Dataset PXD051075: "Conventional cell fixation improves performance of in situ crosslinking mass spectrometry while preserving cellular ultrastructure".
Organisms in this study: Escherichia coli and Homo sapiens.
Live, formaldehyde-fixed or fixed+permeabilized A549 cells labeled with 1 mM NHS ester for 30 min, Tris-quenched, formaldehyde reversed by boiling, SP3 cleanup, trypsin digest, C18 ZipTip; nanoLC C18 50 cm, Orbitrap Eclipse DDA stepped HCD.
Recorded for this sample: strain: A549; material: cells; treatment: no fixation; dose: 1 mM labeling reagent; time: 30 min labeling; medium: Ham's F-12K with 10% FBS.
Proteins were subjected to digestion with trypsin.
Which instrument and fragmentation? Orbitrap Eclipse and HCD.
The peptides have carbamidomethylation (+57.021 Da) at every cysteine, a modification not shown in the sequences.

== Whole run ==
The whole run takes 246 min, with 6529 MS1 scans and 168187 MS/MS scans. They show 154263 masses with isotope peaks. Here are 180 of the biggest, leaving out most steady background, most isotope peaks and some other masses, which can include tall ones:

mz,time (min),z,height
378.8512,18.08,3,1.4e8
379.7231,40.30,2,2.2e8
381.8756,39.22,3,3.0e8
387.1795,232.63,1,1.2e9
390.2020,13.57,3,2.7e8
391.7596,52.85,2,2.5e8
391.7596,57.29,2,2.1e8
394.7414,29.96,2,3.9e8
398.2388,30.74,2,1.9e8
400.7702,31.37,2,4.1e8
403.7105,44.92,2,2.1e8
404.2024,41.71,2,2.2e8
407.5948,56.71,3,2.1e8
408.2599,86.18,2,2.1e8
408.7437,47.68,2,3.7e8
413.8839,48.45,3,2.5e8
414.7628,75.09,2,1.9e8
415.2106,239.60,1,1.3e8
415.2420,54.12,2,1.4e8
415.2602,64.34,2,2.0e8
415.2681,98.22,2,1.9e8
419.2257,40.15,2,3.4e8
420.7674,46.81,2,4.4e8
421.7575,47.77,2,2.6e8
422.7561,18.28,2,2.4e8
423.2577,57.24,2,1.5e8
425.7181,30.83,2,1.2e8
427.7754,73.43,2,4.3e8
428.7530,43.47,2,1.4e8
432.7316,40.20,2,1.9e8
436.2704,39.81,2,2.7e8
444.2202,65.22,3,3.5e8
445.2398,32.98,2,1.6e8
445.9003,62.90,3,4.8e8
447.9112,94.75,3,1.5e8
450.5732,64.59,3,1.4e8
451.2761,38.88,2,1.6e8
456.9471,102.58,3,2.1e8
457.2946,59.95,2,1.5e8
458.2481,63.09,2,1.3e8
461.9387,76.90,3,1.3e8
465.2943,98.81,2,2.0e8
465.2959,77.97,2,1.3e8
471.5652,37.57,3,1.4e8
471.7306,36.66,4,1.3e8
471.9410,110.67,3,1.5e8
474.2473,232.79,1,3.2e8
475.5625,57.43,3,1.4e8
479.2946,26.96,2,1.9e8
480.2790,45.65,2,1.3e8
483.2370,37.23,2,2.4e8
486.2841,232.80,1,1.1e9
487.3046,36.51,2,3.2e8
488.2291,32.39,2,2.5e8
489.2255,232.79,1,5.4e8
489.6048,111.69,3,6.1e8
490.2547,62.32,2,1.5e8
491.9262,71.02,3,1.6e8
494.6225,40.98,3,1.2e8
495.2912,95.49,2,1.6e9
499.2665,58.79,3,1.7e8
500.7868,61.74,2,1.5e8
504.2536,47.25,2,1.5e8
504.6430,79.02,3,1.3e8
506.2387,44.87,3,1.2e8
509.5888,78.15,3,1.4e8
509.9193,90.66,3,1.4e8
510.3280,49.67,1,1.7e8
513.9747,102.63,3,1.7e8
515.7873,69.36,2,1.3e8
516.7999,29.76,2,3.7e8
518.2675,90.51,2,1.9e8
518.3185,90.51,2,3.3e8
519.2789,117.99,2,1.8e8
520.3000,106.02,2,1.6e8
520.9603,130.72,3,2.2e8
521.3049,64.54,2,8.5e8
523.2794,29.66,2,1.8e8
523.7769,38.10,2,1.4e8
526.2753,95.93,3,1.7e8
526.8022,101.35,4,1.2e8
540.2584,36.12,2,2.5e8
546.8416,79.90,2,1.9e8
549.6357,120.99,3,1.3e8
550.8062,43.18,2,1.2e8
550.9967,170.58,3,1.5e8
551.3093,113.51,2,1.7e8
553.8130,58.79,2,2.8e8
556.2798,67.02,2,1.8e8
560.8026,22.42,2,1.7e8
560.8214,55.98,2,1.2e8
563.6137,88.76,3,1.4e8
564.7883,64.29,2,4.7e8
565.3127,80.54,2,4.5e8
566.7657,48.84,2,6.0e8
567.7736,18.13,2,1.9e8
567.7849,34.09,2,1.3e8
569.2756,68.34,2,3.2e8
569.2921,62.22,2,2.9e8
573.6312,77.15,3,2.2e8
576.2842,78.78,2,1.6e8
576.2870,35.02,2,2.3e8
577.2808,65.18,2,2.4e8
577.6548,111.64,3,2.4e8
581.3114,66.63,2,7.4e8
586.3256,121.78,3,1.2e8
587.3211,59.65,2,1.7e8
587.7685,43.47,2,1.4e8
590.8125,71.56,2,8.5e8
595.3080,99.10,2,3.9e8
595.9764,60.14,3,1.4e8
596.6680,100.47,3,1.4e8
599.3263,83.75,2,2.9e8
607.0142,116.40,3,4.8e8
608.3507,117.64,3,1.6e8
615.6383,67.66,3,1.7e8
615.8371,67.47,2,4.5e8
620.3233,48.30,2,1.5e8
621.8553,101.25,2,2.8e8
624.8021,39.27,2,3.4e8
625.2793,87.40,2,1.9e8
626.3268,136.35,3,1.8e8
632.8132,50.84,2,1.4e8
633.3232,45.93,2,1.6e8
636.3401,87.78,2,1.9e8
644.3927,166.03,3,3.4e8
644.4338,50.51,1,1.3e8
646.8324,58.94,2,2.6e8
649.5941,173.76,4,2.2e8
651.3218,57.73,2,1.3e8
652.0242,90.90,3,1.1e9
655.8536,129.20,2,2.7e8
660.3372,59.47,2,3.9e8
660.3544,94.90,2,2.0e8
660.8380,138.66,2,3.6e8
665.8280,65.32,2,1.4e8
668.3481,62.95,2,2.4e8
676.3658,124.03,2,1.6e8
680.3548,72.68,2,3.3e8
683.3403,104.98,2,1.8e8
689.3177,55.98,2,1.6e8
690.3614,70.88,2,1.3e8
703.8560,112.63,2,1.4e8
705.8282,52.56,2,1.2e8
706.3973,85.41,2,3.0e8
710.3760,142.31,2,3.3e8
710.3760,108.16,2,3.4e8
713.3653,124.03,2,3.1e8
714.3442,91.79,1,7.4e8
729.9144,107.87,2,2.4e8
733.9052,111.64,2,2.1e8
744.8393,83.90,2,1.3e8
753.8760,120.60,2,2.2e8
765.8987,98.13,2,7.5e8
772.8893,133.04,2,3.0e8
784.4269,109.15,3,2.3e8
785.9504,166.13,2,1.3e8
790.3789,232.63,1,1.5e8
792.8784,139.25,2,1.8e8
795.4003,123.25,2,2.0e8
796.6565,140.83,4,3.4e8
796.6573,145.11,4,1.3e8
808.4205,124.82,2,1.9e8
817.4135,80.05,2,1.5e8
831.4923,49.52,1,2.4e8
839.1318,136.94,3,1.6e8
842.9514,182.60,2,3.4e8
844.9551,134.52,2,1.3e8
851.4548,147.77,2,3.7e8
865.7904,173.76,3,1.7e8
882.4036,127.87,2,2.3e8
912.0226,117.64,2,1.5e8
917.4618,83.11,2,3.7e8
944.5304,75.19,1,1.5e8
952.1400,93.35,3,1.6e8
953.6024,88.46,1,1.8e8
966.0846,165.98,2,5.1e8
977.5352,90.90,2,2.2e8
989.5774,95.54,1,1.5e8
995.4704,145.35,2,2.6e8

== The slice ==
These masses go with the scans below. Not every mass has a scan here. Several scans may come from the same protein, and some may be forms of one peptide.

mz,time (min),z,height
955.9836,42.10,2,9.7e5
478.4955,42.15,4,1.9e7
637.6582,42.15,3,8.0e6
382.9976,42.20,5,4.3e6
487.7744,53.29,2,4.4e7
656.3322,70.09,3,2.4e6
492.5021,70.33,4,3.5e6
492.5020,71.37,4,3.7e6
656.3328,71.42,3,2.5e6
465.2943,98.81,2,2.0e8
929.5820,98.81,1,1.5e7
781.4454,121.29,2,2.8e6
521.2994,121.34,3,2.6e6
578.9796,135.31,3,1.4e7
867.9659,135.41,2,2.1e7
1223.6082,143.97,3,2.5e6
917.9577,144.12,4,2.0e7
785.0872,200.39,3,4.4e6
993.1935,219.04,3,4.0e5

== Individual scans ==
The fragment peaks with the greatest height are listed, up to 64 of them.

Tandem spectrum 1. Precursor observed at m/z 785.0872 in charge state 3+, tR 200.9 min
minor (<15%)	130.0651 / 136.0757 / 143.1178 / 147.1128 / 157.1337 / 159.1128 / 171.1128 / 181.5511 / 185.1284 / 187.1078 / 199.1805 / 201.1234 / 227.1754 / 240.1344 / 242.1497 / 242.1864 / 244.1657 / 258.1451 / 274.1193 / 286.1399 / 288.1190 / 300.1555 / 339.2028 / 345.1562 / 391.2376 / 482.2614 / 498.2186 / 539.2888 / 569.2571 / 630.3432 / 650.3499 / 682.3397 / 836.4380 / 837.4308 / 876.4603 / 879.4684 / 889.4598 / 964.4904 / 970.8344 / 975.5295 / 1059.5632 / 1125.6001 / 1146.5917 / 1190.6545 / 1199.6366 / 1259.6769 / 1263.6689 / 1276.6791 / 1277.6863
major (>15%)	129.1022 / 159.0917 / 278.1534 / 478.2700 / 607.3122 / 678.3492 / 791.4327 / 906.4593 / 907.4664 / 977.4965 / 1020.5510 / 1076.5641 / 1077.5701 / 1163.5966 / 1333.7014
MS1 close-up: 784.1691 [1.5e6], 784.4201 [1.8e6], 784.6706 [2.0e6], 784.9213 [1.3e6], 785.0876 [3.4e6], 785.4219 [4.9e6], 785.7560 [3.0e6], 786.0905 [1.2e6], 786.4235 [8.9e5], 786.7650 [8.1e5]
Sequences that fit:
* LKGYTSWAIGLSVADLAESIMK | 99%
From: L-lactate dehydrogenase A chain (LDHA, P00338)
Peak assignments: 129.1022 y(1)-H2O, 136.0757 imm(Y), 143.1178 IG-CO internal, 147.1128 y(1), 157.1337 AI-CO internal, 159.0917 imm(W), 159.1128 SV-CO internal, 171.1128 IG internal, 185.1284 AI internal, 187.1078 SV internal, 201.1234 LS internal, 240.1344 GLS-H2O internal, 242.1497 AIG internal, 242.1864 b(2), 258.1451 GLS internal, 274.1193 SW internal, 278.1534 y(2), 286.1399 VAD internal, 288.1190 AES internal, 300.1555 ADL internal, 345.1562 SWA internal, 391.2376 y(3), 478.2700 y(4), 539.2888 b(10)²⁺, 607.3122 y(5), 630.3432 b(12)-H2O²⁺, 650.3499 b(6), 678.3492 y(6), 791.4327 y(7), 879.4684 a(8), 889.4598 b(8)-H2O, 906.4593 y(8), 907.4664 b(8), 977.4965 y(9), 1020.5510 b(9), 1059.5632 b(10)-H2O, 1076.5641 y(10), 1077.5701 b(10), 1163.5966 y(11), 1190.6545 b(11), 1259.6769 b(12)-H2O, 1276.6791 y(12), 1277.6863 b(12), 1333.7014 y(13)

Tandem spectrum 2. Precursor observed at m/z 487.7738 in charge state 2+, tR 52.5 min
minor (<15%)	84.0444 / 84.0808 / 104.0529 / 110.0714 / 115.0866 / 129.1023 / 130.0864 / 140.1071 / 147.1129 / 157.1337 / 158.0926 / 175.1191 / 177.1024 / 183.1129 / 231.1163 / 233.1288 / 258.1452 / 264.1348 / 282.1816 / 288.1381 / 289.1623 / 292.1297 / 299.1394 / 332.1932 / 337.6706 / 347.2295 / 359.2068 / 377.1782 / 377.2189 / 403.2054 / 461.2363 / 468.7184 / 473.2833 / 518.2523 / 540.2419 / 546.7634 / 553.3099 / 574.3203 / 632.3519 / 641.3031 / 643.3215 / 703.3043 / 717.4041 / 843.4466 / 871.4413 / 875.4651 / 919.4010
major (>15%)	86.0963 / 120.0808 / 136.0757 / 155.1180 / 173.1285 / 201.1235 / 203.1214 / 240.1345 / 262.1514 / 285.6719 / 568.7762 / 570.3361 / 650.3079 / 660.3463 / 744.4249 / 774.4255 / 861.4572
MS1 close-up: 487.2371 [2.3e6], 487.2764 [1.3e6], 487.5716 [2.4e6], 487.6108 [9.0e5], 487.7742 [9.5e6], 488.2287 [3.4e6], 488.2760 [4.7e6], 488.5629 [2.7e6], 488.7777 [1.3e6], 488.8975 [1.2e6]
Sequences that fit:
* ISGFPK(+56.03)NR | 80%
* LSGFPK(+56.03)NR | 10%
From: L-lactate dehydrogenase A chain (LDHA, P00338) (or a close relative)
Peak assignments for the first candidate: 86.0963 imm(L/I), 120.0808 imm(F), 158.0926 y(1)-NH3, 173.1285 a(2), 175.1191 y(1), 183.1129 b(2)-H2O, 201.1235 b(2), 240.1345 b(3)-H2O, 258.1452 b(3), 282.1816 PK(+56.03) internal, 285.6719 y(4)²⁺, 289.1623 y(2), 292.1297 SGF internal, 359.2068 y(5)²⁺, 473.2833 y(3), 553.3099 y(4)-NH3, 570.3361 y(4), 717.4041 y(5), 774.4255 y(6), 843.4466 y(7)-H2O, 861.4572 y(7)

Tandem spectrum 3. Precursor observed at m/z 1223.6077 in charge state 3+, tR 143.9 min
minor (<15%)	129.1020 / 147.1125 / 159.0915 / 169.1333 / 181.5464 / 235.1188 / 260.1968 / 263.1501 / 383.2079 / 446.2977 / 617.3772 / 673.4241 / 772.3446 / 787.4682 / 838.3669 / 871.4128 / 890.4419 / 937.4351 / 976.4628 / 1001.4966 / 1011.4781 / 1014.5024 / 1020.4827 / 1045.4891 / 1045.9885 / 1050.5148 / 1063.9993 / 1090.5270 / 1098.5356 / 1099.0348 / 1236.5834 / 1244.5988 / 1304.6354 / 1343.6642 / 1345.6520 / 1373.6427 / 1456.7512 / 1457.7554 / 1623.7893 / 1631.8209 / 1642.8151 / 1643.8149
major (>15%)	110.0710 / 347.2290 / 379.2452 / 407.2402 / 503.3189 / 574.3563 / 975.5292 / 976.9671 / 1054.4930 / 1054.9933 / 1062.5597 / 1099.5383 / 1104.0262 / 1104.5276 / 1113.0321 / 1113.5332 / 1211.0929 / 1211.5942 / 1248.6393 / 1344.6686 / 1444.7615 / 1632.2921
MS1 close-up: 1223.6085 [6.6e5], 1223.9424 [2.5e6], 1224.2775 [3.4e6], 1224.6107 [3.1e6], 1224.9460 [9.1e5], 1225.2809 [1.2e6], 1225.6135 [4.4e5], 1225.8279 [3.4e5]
Sequences that fit:
* LGVHPLSCHGWVLGEHGDSSVPVWSGMNVAGVSLK | 99%
From: L-lactate dehydrogenase A chain (LDHA, P00338)
Peak assignments: 110.0710 imm(H), 129.1020 y(1)-H2O, 147.1125 y(1), 159.0915 imm(W), 235.1188 HP internal, 260.1968 y(2), 347.2290 y(3), 379.2452 a(4), 383.2079 PVW internal, 407.2402 b(4), 446.2977 y(4), 503.3189 y(5), 574.3563 y(6), 617.3772 b(6), 673.4241 y(7), 787.4682 y(8), 890.4419 b(16)²⁺, 975.5292 y(10), 976.4628 b(18)²⁺, 976.9671 b(18)²⁺+i, 1001.4966 b(9), 1054.4930 b(20)-H2O²⁺, 1054.9933 b(20)-H2O²⁺+i, 1062.5597 y(11), 1104.0262 b(21)-H2O²⁺, 1104.5276 b(21)-H2O²⁺+i, 1113.0321 b(21)²⁺, 1113.5332 b(21)²⁺+i, 1211.0929 b(23)²⁺, 1211.5942 b(23)²⁺+i, 1244.5988 b(11), 1248.6393 y(12), 1343.6642 b(12), 1344.6686 b(12)+i, 1444.7615 y(14), 1456.7512 b(13), 1457.7554 b(13)+i, 1642.8151 b(15), 1643.8149 b(15)+i

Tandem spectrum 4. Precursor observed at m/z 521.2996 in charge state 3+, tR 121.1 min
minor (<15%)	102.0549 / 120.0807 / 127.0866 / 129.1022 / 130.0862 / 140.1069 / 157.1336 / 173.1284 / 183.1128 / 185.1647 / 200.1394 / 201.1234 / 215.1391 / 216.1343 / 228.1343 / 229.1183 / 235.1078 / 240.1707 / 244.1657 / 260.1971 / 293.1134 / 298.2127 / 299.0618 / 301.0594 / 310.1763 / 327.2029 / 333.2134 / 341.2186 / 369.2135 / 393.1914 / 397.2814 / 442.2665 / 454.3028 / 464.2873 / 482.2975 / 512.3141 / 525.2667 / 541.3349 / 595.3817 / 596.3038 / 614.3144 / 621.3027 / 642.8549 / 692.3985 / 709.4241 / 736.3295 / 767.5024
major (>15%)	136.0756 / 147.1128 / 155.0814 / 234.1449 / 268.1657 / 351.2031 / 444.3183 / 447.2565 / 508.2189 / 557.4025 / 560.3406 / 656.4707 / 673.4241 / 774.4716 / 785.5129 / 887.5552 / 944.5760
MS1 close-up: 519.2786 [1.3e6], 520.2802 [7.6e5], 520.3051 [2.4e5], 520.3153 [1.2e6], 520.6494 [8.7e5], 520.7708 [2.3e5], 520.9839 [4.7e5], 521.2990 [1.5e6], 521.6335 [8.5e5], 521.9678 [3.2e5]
Sequences that fit:
* QVVESAYEVIK(+56.03)LK | 90%
From: L-lactate dehydrogenase A chain (LDHA, P00338)
Peak assignments: 102.0549 imm(E), 129.1022 y(1)-H2O, 130.0862 y(1)-NH3, 136.0756 imm(Y), 147.1128 y(1), 200.1394 a(2), 228.1343 b(2), 260.1971 y(2), 310.1763 b(3)-NH3, 327.2029 b(3), 397.2814 VIK(+56.03) internal, 444.3183 y(3), 525.2667 b(5)-H2O, 557.4025 y(4), 596.3038 b(6)-H2O, 614.3144 b(6), 656.4707 y(5), 767.5024 y(6)-H2O, 785.5129 y(6)

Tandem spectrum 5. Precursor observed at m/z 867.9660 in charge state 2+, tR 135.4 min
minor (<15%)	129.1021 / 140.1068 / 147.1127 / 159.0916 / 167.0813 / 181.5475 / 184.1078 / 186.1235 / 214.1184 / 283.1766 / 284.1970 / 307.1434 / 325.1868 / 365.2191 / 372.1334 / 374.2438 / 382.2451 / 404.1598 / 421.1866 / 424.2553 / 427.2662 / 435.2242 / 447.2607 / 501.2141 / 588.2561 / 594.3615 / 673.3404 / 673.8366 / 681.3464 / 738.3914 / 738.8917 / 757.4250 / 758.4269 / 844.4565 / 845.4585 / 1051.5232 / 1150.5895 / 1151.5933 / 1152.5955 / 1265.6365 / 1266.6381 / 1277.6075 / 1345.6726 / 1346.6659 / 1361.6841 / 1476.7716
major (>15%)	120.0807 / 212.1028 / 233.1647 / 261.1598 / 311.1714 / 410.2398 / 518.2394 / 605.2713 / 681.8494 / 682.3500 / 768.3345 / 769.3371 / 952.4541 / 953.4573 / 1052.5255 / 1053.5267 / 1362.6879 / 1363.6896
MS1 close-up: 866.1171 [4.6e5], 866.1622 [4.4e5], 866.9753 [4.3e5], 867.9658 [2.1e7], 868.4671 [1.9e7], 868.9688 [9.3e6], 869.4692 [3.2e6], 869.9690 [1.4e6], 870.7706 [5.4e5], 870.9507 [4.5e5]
Sequences that fit:
* FIIPNVVK(+56.03)YSPNCK | 90%
From: L-lactate dehydrogenase A chain (LDHA, P00338)
Peak assignments: 120.0807 imm(F), 129.1021 y(1)-H2O, 147.1127 y(1), 233.1647 a(2), 261.1598 b(2), 307.1434 y(2), 311.1714 PNV internal, 325.1868 IPN internal, 372.1334 PNC internal, 374.2438 b(3), 404.1598 y(3)-NH3, 410.2398 PNVV internal, 421.1866 y(3), 424.2553 IPNV internal, 435.2242 K(+56.03)YS internal, 447.2607 VK(+56.03)Y internal, 501.2141 y(4)-NH3, 518.2394 y(4), 594.3615 PNVVK(+56.03) internal, 605.2713 y(5), 681.3464 y(11)²⁺, 757.4250 PNVVK(+56.03)Y internal, 768.3345 y(6), 952.4541 y(7), 1051.5232 y(8), 1150.5895 y(9), 1361.6841 y(11)

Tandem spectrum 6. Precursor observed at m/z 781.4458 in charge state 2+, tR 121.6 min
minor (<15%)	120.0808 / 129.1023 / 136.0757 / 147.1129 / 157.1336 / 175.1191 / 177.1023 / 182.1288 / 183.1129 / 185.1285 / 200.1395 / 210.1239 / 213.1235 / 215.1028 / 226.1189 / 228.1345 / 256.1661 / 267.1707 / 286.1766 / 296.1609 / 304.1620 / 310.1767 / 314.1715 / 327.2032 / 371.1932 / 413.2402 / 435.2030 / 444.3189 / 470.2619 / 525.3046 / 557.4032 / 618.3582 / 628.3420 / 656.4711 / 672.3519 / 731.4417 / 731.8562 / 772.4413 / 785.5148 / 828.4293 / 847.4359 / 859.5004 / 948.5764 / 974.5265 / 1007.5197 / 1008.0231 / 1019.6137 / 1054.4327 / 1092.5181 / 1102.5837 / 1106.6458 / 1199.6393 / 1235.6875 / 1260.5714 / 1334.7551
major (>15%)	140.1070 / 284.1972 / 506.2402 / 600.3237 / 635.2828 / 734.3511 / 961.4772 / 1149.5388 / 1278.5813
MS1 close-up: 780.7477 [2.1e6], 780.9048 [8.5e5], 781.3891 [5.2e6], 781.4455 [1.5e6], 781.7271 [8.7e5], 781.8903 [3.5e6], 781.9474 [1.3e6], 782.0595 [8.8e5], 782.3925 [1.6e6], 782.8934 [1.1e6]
Same neutral mass as scan 4, at another charge and at about the same time. The peaks in common include that scan's b(2), b(3), y(1), y(3), y(4), y(5) and y(6).
Sequences that fit:
* QVVESAYEVIK(+56.03)LK | 70%
From: L-lactate dehydrogenase A chain (LDHA, P00338), if the peptide is right
Peak assignments: 129.1023 y(1)-H2O, 136.0757 imm(Y), 147.1129 y(1), 200.1395 a(2), 210.1239 b(2)-H2O, 228.1345 b(2), 310.1767 b(3)-NH3, 327.2032 b(3), 444.3189 y(3), 557.4032 y(4), 656.4711 y(5), 772.4413 prec-H2O²⁺, 785.5148 y(6), 948.5764 y(7), 1019.6137 y(8), 1106.6458 y(9), 1235.6875 y(10), 1334.7551 y(11)

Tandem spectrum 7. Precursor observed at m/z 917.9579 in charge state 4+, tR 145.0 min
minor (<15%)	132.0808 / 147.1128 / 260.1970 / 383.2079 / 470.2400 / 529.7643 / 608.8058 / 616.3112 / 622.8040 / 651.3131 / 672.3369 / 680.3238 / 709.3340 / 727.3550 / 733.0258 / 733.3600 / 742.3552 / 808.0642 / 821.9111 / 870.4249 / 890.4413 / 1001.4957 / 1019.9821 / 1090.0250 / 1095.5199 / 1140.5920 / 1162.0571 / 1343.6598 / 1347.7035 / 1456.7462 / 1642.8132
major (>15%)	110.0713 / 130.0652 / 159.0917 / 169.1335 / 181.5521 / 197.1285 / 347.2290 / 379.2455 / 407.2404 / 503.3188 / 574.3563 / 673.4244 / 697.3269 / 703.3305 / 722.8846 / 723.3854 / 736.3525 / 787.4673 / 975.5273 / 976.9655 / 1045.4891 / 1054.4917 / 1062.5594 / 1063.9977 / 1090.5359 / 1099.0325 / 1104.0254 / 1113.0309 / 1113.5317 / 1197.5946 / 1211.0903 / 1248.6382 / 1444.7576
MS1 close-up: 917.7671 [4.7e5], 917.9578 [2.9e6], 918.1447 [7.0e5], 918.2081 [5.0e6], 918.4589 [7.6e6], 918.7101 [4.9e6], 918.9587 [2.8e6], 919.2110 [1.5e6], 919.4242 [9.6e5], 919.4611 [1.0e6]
Same neutral mass as scan 3, at another charge. The peaks in common include scan 3's y(5), y(6), y(7), y(8), y(10), y(11), y(12) and y(14).
Sequences that fit:
* LGVHPLSCHGWVLGEHGDSSVPVWSGMNVAGVSLK | 99%
From: L-lactate dehydrogenase A chain (LDHA, P00338)
Peak assignments: 110.0713 imm(H), 147.1128 y(1), 159.0917 imm(W), 169.1335 VP-CO internal, 197.1285 VP internal, 260.1970 y(2), 347.2290 y(3), 379.2455 a(4), 383.2079 PVW internal, 407.2404 b(4), 470.2400 PVWS internal, 503.3188 y(5), 529.7643 b(10)²⁺, 574.3563 y(6), 616.3112 y(12)-NH3²⁺, 622.8040 b(11)²⁺, 651.3131 b(18)³⁺, 672.3369 b(12)²⁺, 673.4244 y(7), 680.3238 b(19)³⁺, 709.3340 b(20)³⁺, 722.8846 y(14)²⁺, 723.3854 y(14)²⁺+i, 742.3552 b(21)³⁺, 787.4673 y(8), 821.9111 b(15)²⁺, 890.4413 b(16)²⁺, 975.5273 y(10), 1001.4957 b(9), 1019.9821 b(19)²⁺, 1054.4917 b(20)-H2O²⁺, 1062.5594 y(11), 1104.0254 b(21)-H2O²⁺, 1113.0309 b(21)²⁺, 1113.5317 b(21)²⁺+i, 1211.0903 b(23)²⁺, 1248.6382 y(12), 1343.6598 b(12), 1347.7035 y(13), 1444.7576 y(14), 1456.7462 b(13), 1642.8132 b(15)

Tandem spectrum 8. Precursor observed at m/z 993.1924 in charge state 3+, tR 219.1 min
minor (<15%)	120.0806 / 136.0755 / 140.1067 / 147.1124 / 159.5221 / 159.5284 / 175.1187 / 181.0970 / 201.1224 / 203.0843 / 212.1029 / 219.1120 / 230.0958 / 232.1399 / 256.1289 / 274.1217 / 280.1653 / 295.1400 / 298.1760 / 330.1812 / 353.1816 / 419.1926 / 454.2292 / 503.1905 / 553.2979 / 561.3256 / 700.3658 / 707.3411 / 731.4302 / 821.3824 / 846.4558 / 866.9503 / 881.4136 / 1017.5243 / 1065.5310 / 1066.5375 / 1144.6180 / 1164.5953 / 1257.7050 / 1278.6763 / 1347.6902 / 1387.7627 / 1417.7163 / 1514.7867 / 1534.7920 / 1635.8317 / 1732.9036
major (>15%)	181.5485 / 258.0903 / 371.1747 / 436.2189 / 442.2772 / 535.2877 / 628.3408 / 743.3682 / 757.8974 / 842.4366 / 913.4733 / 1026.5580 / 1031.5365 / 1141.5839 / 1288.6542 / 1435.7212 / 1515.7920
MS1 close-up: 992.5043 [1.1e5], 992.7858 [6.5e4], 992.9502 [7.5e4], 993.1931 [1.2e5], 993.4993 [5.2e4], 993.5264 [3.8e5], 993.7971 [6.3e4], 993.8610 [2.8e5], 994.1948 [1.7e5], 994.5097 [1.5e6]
Sequences that fit:
* GLYGIK(+56.03)DDVFLSVPCILGQN(+0.98)GISDLVK | 35%
From: L-lactate dehydrogenase A chain (LDHA, P00338), if the peptide is right
Peak assignments: 120.0806 imm(F), 136.0755 imm(Y), 147.1124 y(1), 371.1747 PCI internal, 561.3256 y(5), 700.3658 y(13)-H2O²⁺, 731.4302 y(7), 757.8974 y(14)²⁺, 842.4366 y(16)-NH3²⁺, 846.4558 y(8), 1017.5243 b(9), 1031.5365 y(10), 1144.6180 y(11), 1164.5953 b(10), 1257.7050 y(12), 1347.6902 b(12)-NH3, 1514.7867 y(14), 1515.7920 y(14)+i

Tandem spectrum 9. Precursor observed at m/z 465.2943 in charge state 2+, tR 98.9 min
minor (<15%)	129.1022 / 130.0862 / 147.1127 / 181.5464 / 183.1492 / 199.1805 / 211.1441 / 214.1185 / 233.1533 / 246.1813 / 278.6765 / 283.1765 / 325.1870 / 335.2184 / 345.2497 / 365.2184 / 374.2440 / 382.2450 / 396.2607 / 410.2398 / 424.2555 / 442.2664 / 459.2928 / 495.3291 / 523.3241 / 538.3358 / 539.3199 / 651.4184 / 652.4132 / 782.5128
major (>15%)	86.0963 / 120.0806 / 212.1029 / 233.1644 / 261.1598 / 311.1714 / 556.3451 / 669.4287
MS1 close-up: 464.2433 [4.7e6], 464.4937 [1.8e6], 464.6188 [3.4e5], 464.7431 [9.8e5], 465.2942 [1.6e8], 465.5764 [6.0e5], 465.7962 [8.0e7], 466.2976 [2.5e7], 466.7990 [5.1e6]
Against scan 5, the neutral mass is about 805.34 Da lighter. The peaks in common include scan 5's b(2), b(3) and y(1). Shifted by that mass, divided by the ion's charge: scan 5's y(8) to 246.1813 (y(2) here), y(9) to 345.2497 (y(3) here), y(11) to 556.3451 (y(5) here), y(11)²⁺ to 278.6765 (y(5)²⁺ here).
Sequences that fit:
* FIIPNVVK | 99%
From: L-lactate dehydrogenase A chain (LDHA, P00338)
Peak assignments: 86.0963 imm(L/I), 120.0806 imm(F), 129.1022 y(1)-H2O, 130.0862 y(1)-NH3, 147.1127 y(1), 183.1492 IP-CO internal, 211.1441 IP internal, 212.1029 PN internal, 214.1185 NV internal, 233.1644 a(2), 246.1813 y(2), 261.1598 b(2), 278.6765 y(5)²⁺, 311.1714 PNV internal, 325.1870 IPN internal, 335.2184 y(6)²⁺, 345.2497 y(3), 374.2440 b(3), 410.2398 PNVV internal, 424.2555 IPNV internal, 442.2664 y(4)-NH3, 459.2928 y(4), 539.3199 y(5)-NH3, 556.3451 y(5), 669.4287 y(6), 782.5128 y(7)

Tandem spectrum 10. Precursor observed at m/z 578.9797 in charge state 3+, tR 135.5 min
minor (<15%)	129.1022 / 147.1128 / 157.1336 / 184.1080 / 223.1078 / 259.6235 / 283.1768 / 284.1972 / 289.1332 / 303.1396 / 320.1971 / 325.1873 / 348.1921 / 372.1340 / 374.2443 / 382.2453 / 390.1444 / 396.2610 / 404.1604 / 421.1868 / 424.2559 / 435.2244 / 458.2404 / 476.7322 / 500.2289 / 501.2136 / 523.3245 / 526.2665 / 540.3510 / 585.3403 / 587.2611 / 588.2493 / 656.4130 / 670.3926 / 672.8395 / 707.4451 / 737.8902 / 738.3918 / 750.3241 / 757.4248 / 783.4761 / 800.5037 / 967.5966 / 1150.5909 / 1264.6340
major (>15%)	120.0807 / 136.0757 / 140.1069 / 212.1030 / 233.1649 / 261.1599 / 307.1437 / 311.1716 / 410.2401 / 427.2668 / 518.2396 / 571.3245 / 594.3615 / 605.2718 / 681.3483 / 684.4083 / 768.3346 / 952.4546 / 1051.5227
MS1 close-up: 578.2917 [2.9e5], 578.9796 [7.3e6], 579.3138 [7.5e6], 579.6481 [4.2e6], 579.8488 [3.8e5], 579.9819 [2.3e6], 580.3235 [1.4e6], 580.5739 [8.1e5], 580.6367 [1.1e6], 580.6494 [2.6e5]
Same neutral mass as scan 5, at another charge and at about the same time. The peaks in common include scan 5's y(3), y(4), y(5), y(6), y(7), y(8), y(9) and y(11)²⁺.
Sequences that fit:
* FIIPNVVK(+56.03)YSPNCK | 90%
From: L-lactate dehydrogenase A chain (LDHA, P00338)
Peak assignments: 120.0807 imm(F), 129.1022 y(1)-H2O, 136.0757 imm(Y), 147.1128 y(1), 184.1080 PN-CO internal, 212.1030 PN internal, 233.1649 a(2), 259.6235 y(4)²⁺, 261.1599 b(2), 284.1972 VK(+56.03) internal, 289.1332 y(2)-H2O, 303.1396 y(5)²⁺, 307.1437 y(2), 311.1716 PNV internal, 320.1971 K(+56.03)Y-CO internal, 325.1873 IPN internal, 348.1921 K(+56.03)Y internal, 372.1340 PNC internal, 374.2443 b(3), 404.1604 y(3)-NH3, 410.2401 PNVV internal, 421.1868 y(3), 424.2559 IPNV internal, 435.2244 K(+56.03)YS internal, 476.7322 y(7)²⁺, 500.2289 y(4)-H2O, 501.2136 y(4)-NH3, 518.2396 y(4), 526.2665 y(8)²⁺, 585.3403 b(5), 587.2611 y(5)-H2O, 588.2493 y(5)-NH3, 594.3615 PNVVK(+56.03) internal, 605.2718 y(5), 656.4130 a(6), 672.8395 y(11)-NH3²⁺, 681.3483 y(11)²⁺, 684.4083 b(6), 737.8902 y(12)²⁺, 738.3918 y(12)²⁺+i, 750.3241 y(6)-H2O, 757.4248 PNVVK(+56.03)Y internal, 768.3346 y(6), 783.4761 b(7), 952.4546 y(7), 967.5966 b(8), 1051.5227 y(8), 1150.5909 y(9), 1264.6340 y(10)

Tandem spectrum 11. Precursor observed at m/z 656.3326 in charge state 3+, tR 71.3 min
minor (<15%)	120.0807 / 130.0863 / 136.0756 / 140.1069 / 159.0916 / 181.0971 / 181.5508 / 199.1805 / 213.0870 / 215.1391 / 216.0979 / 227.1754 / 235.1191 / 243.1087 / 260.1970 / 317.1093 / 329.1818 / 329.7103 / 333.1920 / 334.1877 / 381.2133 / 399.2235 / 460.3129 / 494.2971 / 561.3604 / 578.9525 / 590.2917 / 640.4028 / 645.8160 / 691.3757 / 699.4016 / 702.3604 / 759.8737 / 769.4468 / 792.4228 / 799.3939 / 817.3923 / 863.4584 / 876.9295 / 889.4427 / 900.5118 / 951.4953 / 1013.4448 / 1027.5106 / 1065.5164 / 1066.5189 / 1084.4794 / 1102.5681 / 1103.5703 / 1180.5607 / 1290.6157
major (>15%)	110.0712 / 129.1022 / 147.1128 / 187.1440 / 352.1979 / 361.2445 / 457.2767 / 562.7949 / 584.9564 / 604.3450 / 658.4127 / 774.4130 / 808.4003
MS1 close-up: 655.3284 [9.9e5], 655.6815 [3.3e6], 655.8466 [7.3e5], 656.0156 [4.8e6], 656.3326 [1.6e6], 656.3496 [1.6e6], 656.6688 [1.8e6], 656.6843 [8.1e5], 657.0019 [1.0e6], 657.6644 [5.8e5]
Sequences that fit:
* TLHPDLGTDKDK(+56.03)EQWK | 90%
From: L-lactate dehydrogenase A chain (LDHA, P00338)
Peak assignments: 110.0712 imm(H), 129.1022 y(1)-H2O, 130.0863 y(1)-NH3, 147.1128 y(1), 159.0916 imm(W), 187.1440 a(2), 215.1391 b(2), 333.1920 y(2), 334.1877 b(3)-H2O, 352.1979 b(3), 584.9564 y(14)³⁺, 590.2917 y(4), 645.8160 y(10)²⁺, 702.3604 y(11)²⁺, 759.8737 y(12)²⁺, 774.4130 y(5), 799.3939 y(13)-H2O²⁺, 808.4003 y(13)²⁺, 876.9295 y(14)²⁺, 889.4427 y(6), 1290.6157 y(10)

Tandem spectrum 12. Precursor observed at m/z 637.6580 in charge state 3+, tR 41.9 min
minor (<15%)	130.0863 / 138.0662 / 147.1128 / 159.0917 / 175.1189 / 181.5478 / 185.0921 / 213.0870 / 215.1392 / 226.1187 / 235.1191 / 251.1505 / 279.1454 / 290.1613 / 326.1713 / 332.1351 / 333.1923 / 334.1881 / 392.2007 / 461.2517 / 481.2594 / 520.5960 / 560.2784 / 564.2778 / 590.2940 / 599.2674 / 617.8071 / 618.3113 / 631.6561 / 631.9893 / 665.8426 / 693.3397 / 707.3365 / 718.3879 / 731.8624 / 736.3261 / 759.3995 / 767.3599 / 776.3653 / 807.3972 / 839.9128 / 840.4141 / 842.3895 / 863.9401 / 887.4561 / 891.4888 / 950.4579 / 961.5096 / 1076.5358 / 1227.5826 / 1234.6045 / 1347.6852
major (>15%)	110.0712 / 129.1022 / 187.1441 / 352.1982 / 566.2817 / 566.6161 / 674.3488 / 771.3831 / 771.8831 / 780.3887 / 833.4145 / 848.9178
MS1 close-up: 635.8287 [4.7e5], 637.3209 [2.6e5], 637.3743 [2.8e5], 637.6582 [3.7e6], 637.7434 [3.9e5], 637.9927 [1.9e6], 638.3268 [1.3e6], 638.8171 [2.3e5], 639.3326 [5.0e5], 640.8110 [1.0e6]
Compared with scan 11, this peptide measures about 56.02 Da lighter. Recurring here: scan 11's b(2), b(3), y(1), y(2) and y(4). Moved by the same mass, divided by the ion's charge: scan 11's y(5) to 718.3879, y(6) to 833.4145, y(10) to 1234.6045, y(10)²⁺ to 617.8071, y(11)²⁺ to 674.3488.
Sequences that fit:
* TLHPDLGTDKDKEQWK | 99%
From: L-lactate dehydrogenase A chain (LDHA, P00338)
Peak assignments: 110.0712 imm(H), 129.1022 y(1)-H2O, 130.0863 y(1)-NH3, 147.1128 y(1), 159.0917 imm(W), 185.0921 PD-CO internal, 187.1441 a(2), 213.0870 PD internal, 215.1392 b(2), 235.1191 HP internal, 251.1505 LH internal, 326.1713 PDL internal, 333.1923 y(2), 334.1881 b(3)-H2O, 352.1982 b(3), 461.2517 y(3), 481.2594 y(7)²⁺, 520.5960 y(13)³⁺, 564.2778 b(5), 566.2817 y(14)³⁺, 566.6161 y(14)³⁺+i, 590.2940 y(4), 599.2674 PDLGTD internal, 617.8071 y(10)²⁺, 618.3113 y(10)²⁺+i, 631.6561 prec-H2O³⁺, 631.9893 prec-NH3³⁺, 674.3488 y(11)²⁺, 718.3879 y(5), 731.8624 y(12)²⁺, 771.3831 y(13)-H2O²⁺, 771.8831 y(13)-NH3²⁺, 780.3887 y(13)²⁺, 833.4145 y(6), 839.9128 y(14)-H2O²⁺, 840.4141 y(14)-H2O²⁺+i, 848.9178 y(14)²⁺, 950.4579 b(9), 961.5096 y(7), 1076.5358 y(8), 1234.6045 y(10), 1347.6852 y(11)

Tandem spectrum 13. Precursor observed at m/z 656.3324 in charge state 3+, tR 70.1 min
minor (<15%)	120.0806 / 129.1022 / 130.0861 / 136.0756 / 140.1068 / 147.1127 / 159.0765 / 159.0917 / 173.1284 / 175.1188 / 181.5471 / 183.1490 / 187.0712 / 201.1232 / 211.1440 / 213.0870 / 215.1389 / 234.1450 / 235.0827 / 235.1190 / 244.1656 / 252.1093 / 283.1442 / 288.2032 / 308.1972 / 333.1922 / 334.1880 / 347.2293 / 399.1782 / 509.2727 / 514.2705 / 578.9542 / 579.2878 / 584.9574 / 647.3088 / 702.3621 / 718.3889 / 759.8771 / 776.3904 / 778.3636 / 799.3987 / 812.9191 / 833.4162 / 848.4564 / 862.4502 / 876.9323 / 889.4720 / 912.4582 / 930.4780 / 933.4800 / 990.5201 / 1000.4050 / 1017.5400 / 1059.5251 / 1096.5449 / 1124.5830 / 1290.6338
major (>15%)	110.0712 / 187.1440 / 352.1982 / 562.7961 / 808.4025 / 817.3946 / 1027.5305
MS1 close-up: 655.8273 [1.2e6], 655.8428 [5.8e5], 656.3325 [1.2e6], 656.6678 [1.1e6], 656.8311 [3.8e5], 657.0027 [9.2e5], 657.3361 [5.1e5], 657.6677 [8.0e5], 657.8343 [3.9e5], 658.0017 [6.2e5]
The same precursor as scan 11. A modification may sit on another residue here, which would move the fragments between the two sites. Recurring here: that scan's y(1), y(2), y(10), y(11)²⁺, y(12)²⁺, y(13)²⁺, y(14)²⁺ and y(14)³⁺.
Sequences that fit:
* TLHPDLGTDK(+56.03)DKEQWK | 90%
From: L-lactate dehydrogenase A chain (LDHA, P00338)
Peak assignments: 110.0712 imm(H), 129.1022 y(1)-H2O, 130.0861 y(1)-NH3, 147.1127 y(1), 159.0917 imm(W), 187.1440 a(2), 215.1389 b(2), 333.1922 y(2), 334.1880 b(3)-H2O, 352.1982 b(3), 509.2727 y(7)²⁺, 584.9574 y(14)³⁺, 702.3621 y(11)²⁺, 718.3889 y(5), 759.8771 y(12)²⁺, 799.3987 y(13)-H2O²⁺, 808.4025 y(13)²⁺, 833.4162 y(6), 876.9323 y(14)²⁺, 933.4800 y(15)²⁺, 1017.5400 y(7), 1290.6338 y(10)

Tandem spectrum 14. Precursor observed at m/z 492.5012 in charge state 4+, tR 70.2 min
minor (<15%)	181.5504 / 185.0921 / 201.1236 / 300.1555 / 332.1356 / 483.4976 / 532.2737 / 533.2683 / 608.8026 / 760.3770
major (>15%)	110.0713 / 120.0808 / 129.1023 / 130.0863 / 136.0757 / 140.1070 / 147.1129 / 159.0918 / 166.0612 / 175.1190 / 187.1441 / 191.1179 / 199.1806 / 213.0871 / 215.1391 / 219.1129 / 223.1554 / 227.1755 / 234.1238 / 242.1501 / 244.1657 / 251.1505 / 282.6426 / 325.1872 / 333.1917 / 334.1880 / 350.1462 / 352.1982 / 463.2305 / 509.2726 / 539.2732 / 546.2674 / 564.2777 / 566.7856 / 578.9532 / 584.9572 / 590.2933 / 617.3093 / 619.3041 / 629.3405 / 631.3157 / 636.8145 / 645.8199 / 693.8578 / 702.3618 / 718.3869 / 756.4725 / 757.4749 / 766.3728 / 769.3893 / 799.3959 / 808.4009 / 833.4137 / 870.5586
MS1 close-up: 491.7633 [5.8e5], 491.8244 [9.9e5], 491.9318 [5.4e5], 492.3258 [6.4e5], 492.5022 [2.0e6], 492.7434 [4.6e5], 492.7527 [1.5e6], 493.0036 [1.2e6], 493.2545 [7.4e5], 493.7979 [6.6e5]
Same neutral mass as scan 11, at another charge. A modification may sit on another residue here, which would move the fragments between the two sites. Recurring here: scan 11's b(3), y(1), y(2), y(4), y(10)²⁺, y(11)²⁺, y(13)²⁺ and y(14)³⁺.
Sequences that fit:
* TLHPDLGTDK(+56.03)DKEQWK | 90%
From: L-lactate dehydrogenase A chain (LDHA, P00338)
Peak assignments: 110.0713 imm(H), 129.1023 y(1)-H2O, 130.0863 y(1)-NH3, 147.1129 y(1), 159.0918 imm(W), 185.0921 PD-CO internal, 187.1441 a(2), 213.0871 PD internal, 215.1391 b(2), 223.1554 LH-CO internal, 251.1505 LH internal, 282.6426 b(5)²⁺, 300.1555 DK(+56.03) internal, 333.1917 y(2), 334.1880 b(3)-H2O, 350.1462 HPD internal, 352.1982 b(3), 463.2305 LHPD internal, 509.2726 y(7)²⁺, 539.2732 y(13)³⁺, 546.2674 b(5)-H2O, 564.2777 b(5), 566.7856 y(8)²⁺, 584.9572 y(14)³⁺, 590.2933 y(4), 617.3093 y(9)²⁺, 636.8145 y(10)-H2O²⁺, 645.8199 y(10)²⁺, 702.3618 y(11)²⁺, 718.3869 y(5), 799.3959 y(13)-H2O²⁺, 808.4009 y(13)²⁺, 833.4137 y(6)

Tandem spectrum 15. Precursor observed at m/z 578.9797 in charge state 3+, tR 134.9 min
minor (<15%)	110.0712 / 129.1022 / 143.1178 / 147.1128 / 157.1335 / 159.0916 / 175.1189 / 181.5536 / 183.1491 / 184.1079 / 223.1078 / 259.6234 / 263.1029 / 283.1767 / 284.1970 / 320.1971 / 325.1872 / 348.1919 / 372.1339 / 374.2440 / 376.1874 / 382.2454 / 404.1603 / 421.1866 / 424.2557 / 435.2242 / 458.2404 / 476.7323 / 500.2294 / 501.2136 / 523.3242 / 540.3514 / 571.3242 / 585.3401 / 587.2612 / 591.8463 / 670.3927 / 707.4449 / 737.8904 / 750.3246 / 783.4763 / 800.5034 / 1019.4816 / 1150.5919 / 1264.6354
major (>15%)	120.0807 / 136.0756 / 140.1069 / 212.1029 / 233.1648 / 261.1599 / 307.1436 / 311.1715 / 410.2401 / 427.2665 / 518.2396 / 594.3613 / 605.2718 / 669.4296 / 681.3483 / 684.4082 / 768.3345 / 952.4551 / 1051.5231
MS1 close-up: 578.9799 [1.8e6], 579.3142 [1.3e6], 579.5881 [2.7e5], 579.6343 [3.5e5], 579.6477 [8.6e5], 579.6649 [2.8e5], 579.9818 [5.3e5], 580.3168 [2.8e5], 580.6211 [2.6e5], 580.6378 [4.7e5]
The same precursor as scan 10. The peaks in common include that scan's y(6), y(7), y(7)²⁺, y(8), y(9), y(10), y(11)²⁺ and y(12)²⁺.
Sequences that fit:
* FIIPNVVK(+56.03)YSPNCK | 90%
From: L-lactate dehydrogenase A chain (LDHA, P00338)
Peak assignments: 120.0807 imm(F), 129.1022 y(1)-H2O, 136.0756 imm(Y), 147.1128 y(1), 184.1079 PN-CO internal, 212.1029 PN internal, 233.1648 a(2), 259.6234 y(4)²⁺, 261.1599 b(2), 284.1970 VK(+56.03) internal, 307.1436 y(2), 311.1715 PNV internal, 320.1971 K(+56.03)Y-CO internal, 325.1872 IPN internal, 348.1919 K(+56.03)Y internal, 372.1339 PNC internal, 374.2440 b(3), 404.1603 y(3)-NH3, 410.2401 PNVV internal, 421.1866 y(3), 424.2557 IPNV internal, 435.2242 K(+56.03)YS internal, 476.7323 y(7)²⁺, 500.2294 y(4)-H2O, 501.2136 y(4)-NH3, 518.2396 y(4), 585.3401 b(5), 587.2612 y(5)-H2O, 594.3613 PNVVK(+56.03) internal, 605.2718 y(5), 681.3483 y(11)²⁺, 684.4082 b(6), 737.8904 y(12)²⁺, 750.3246 y(6)-H2O, 768.3345 y(6), 783.4763 b(7), 952.4551 y(7), 1051.5231 y(8), 1150.5919 y(9), 1264.6354 y(10)

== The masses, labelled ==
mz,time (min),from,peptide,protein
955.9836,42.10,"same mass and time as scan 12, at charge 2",TLHPDLGTDKDKEQWK,LDHA
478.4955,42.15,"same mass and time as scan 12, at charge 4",TLHPDLGTDKDKEQWK,LDHA
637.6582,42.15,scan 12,TLHPDLGTDKDKEQWK,LDHA
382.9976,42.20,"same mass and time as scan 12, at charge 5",TLHPDLGTDKDKEQWK,LDHA
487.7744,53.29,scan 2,ISGFPK(+56.03)NR (I or L uncertain),LDHA (or a close relative)
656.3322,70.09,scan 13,TLHPDLGTDK(+56.03)DKEQWK,LDHA
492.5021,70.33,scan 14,TLHPDLGTDK(+56.03)DKEQWK,LDHA
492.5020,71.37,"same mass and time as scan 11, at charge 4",TLHPDLGTDKDK(+56.03)EQWK,LDHA
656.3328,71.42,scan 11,TLHPDLGTDKDK(+56.03)EQWK,LDHA
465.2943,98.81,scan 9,FIIPNVVK,LDHA
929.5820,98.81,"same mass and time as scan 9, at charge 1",FIIPNVVK,LDHA
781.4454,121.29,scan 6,QVVESAYEVIK(+56.03)LK (uncertain),"LDHA, if the peptide is right"
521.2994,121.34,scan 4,QVVESAYEVIK(+56.03)LK,LDHA
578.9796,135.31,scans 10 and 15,FIIPNVVK(+56.03)YSPNCK,LDHA
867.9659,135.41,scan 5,FIIPNVVK(+56.03)YSPNCK,LDHA
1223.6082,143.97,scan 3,LGVHPLSCHGWVLGEHGDSSVPVWSGMNVAGVSLK,LDHA
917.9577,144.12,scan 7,LGVHPLSCHGWVLGEHGDSSVPVWSGMNVAGVSLK,LDHA
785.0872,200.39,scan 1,LKGYTSWAIGLSVADLAESIMK,LDHA
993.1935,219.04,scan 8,GLYGIK(+56.03)DDVFLSVPCILGQN(+0.98)GISDLVK (only a guess),"LDHA, if the peptide is right"

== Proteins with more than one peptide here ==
- Scans 1, 2, 3, 4, 5, 7, 9, 10, 11, 12, 13, 14 and 15: 7 peptides of L-lactate dehydrogenase A chain (LDHA, P00338). These scans cover residues 119-132, 150-157, 178-228 and 233-265 of its 332 residues. 1 of the peptides could also come from a close relative. Scans 6 and 8 may belong here too.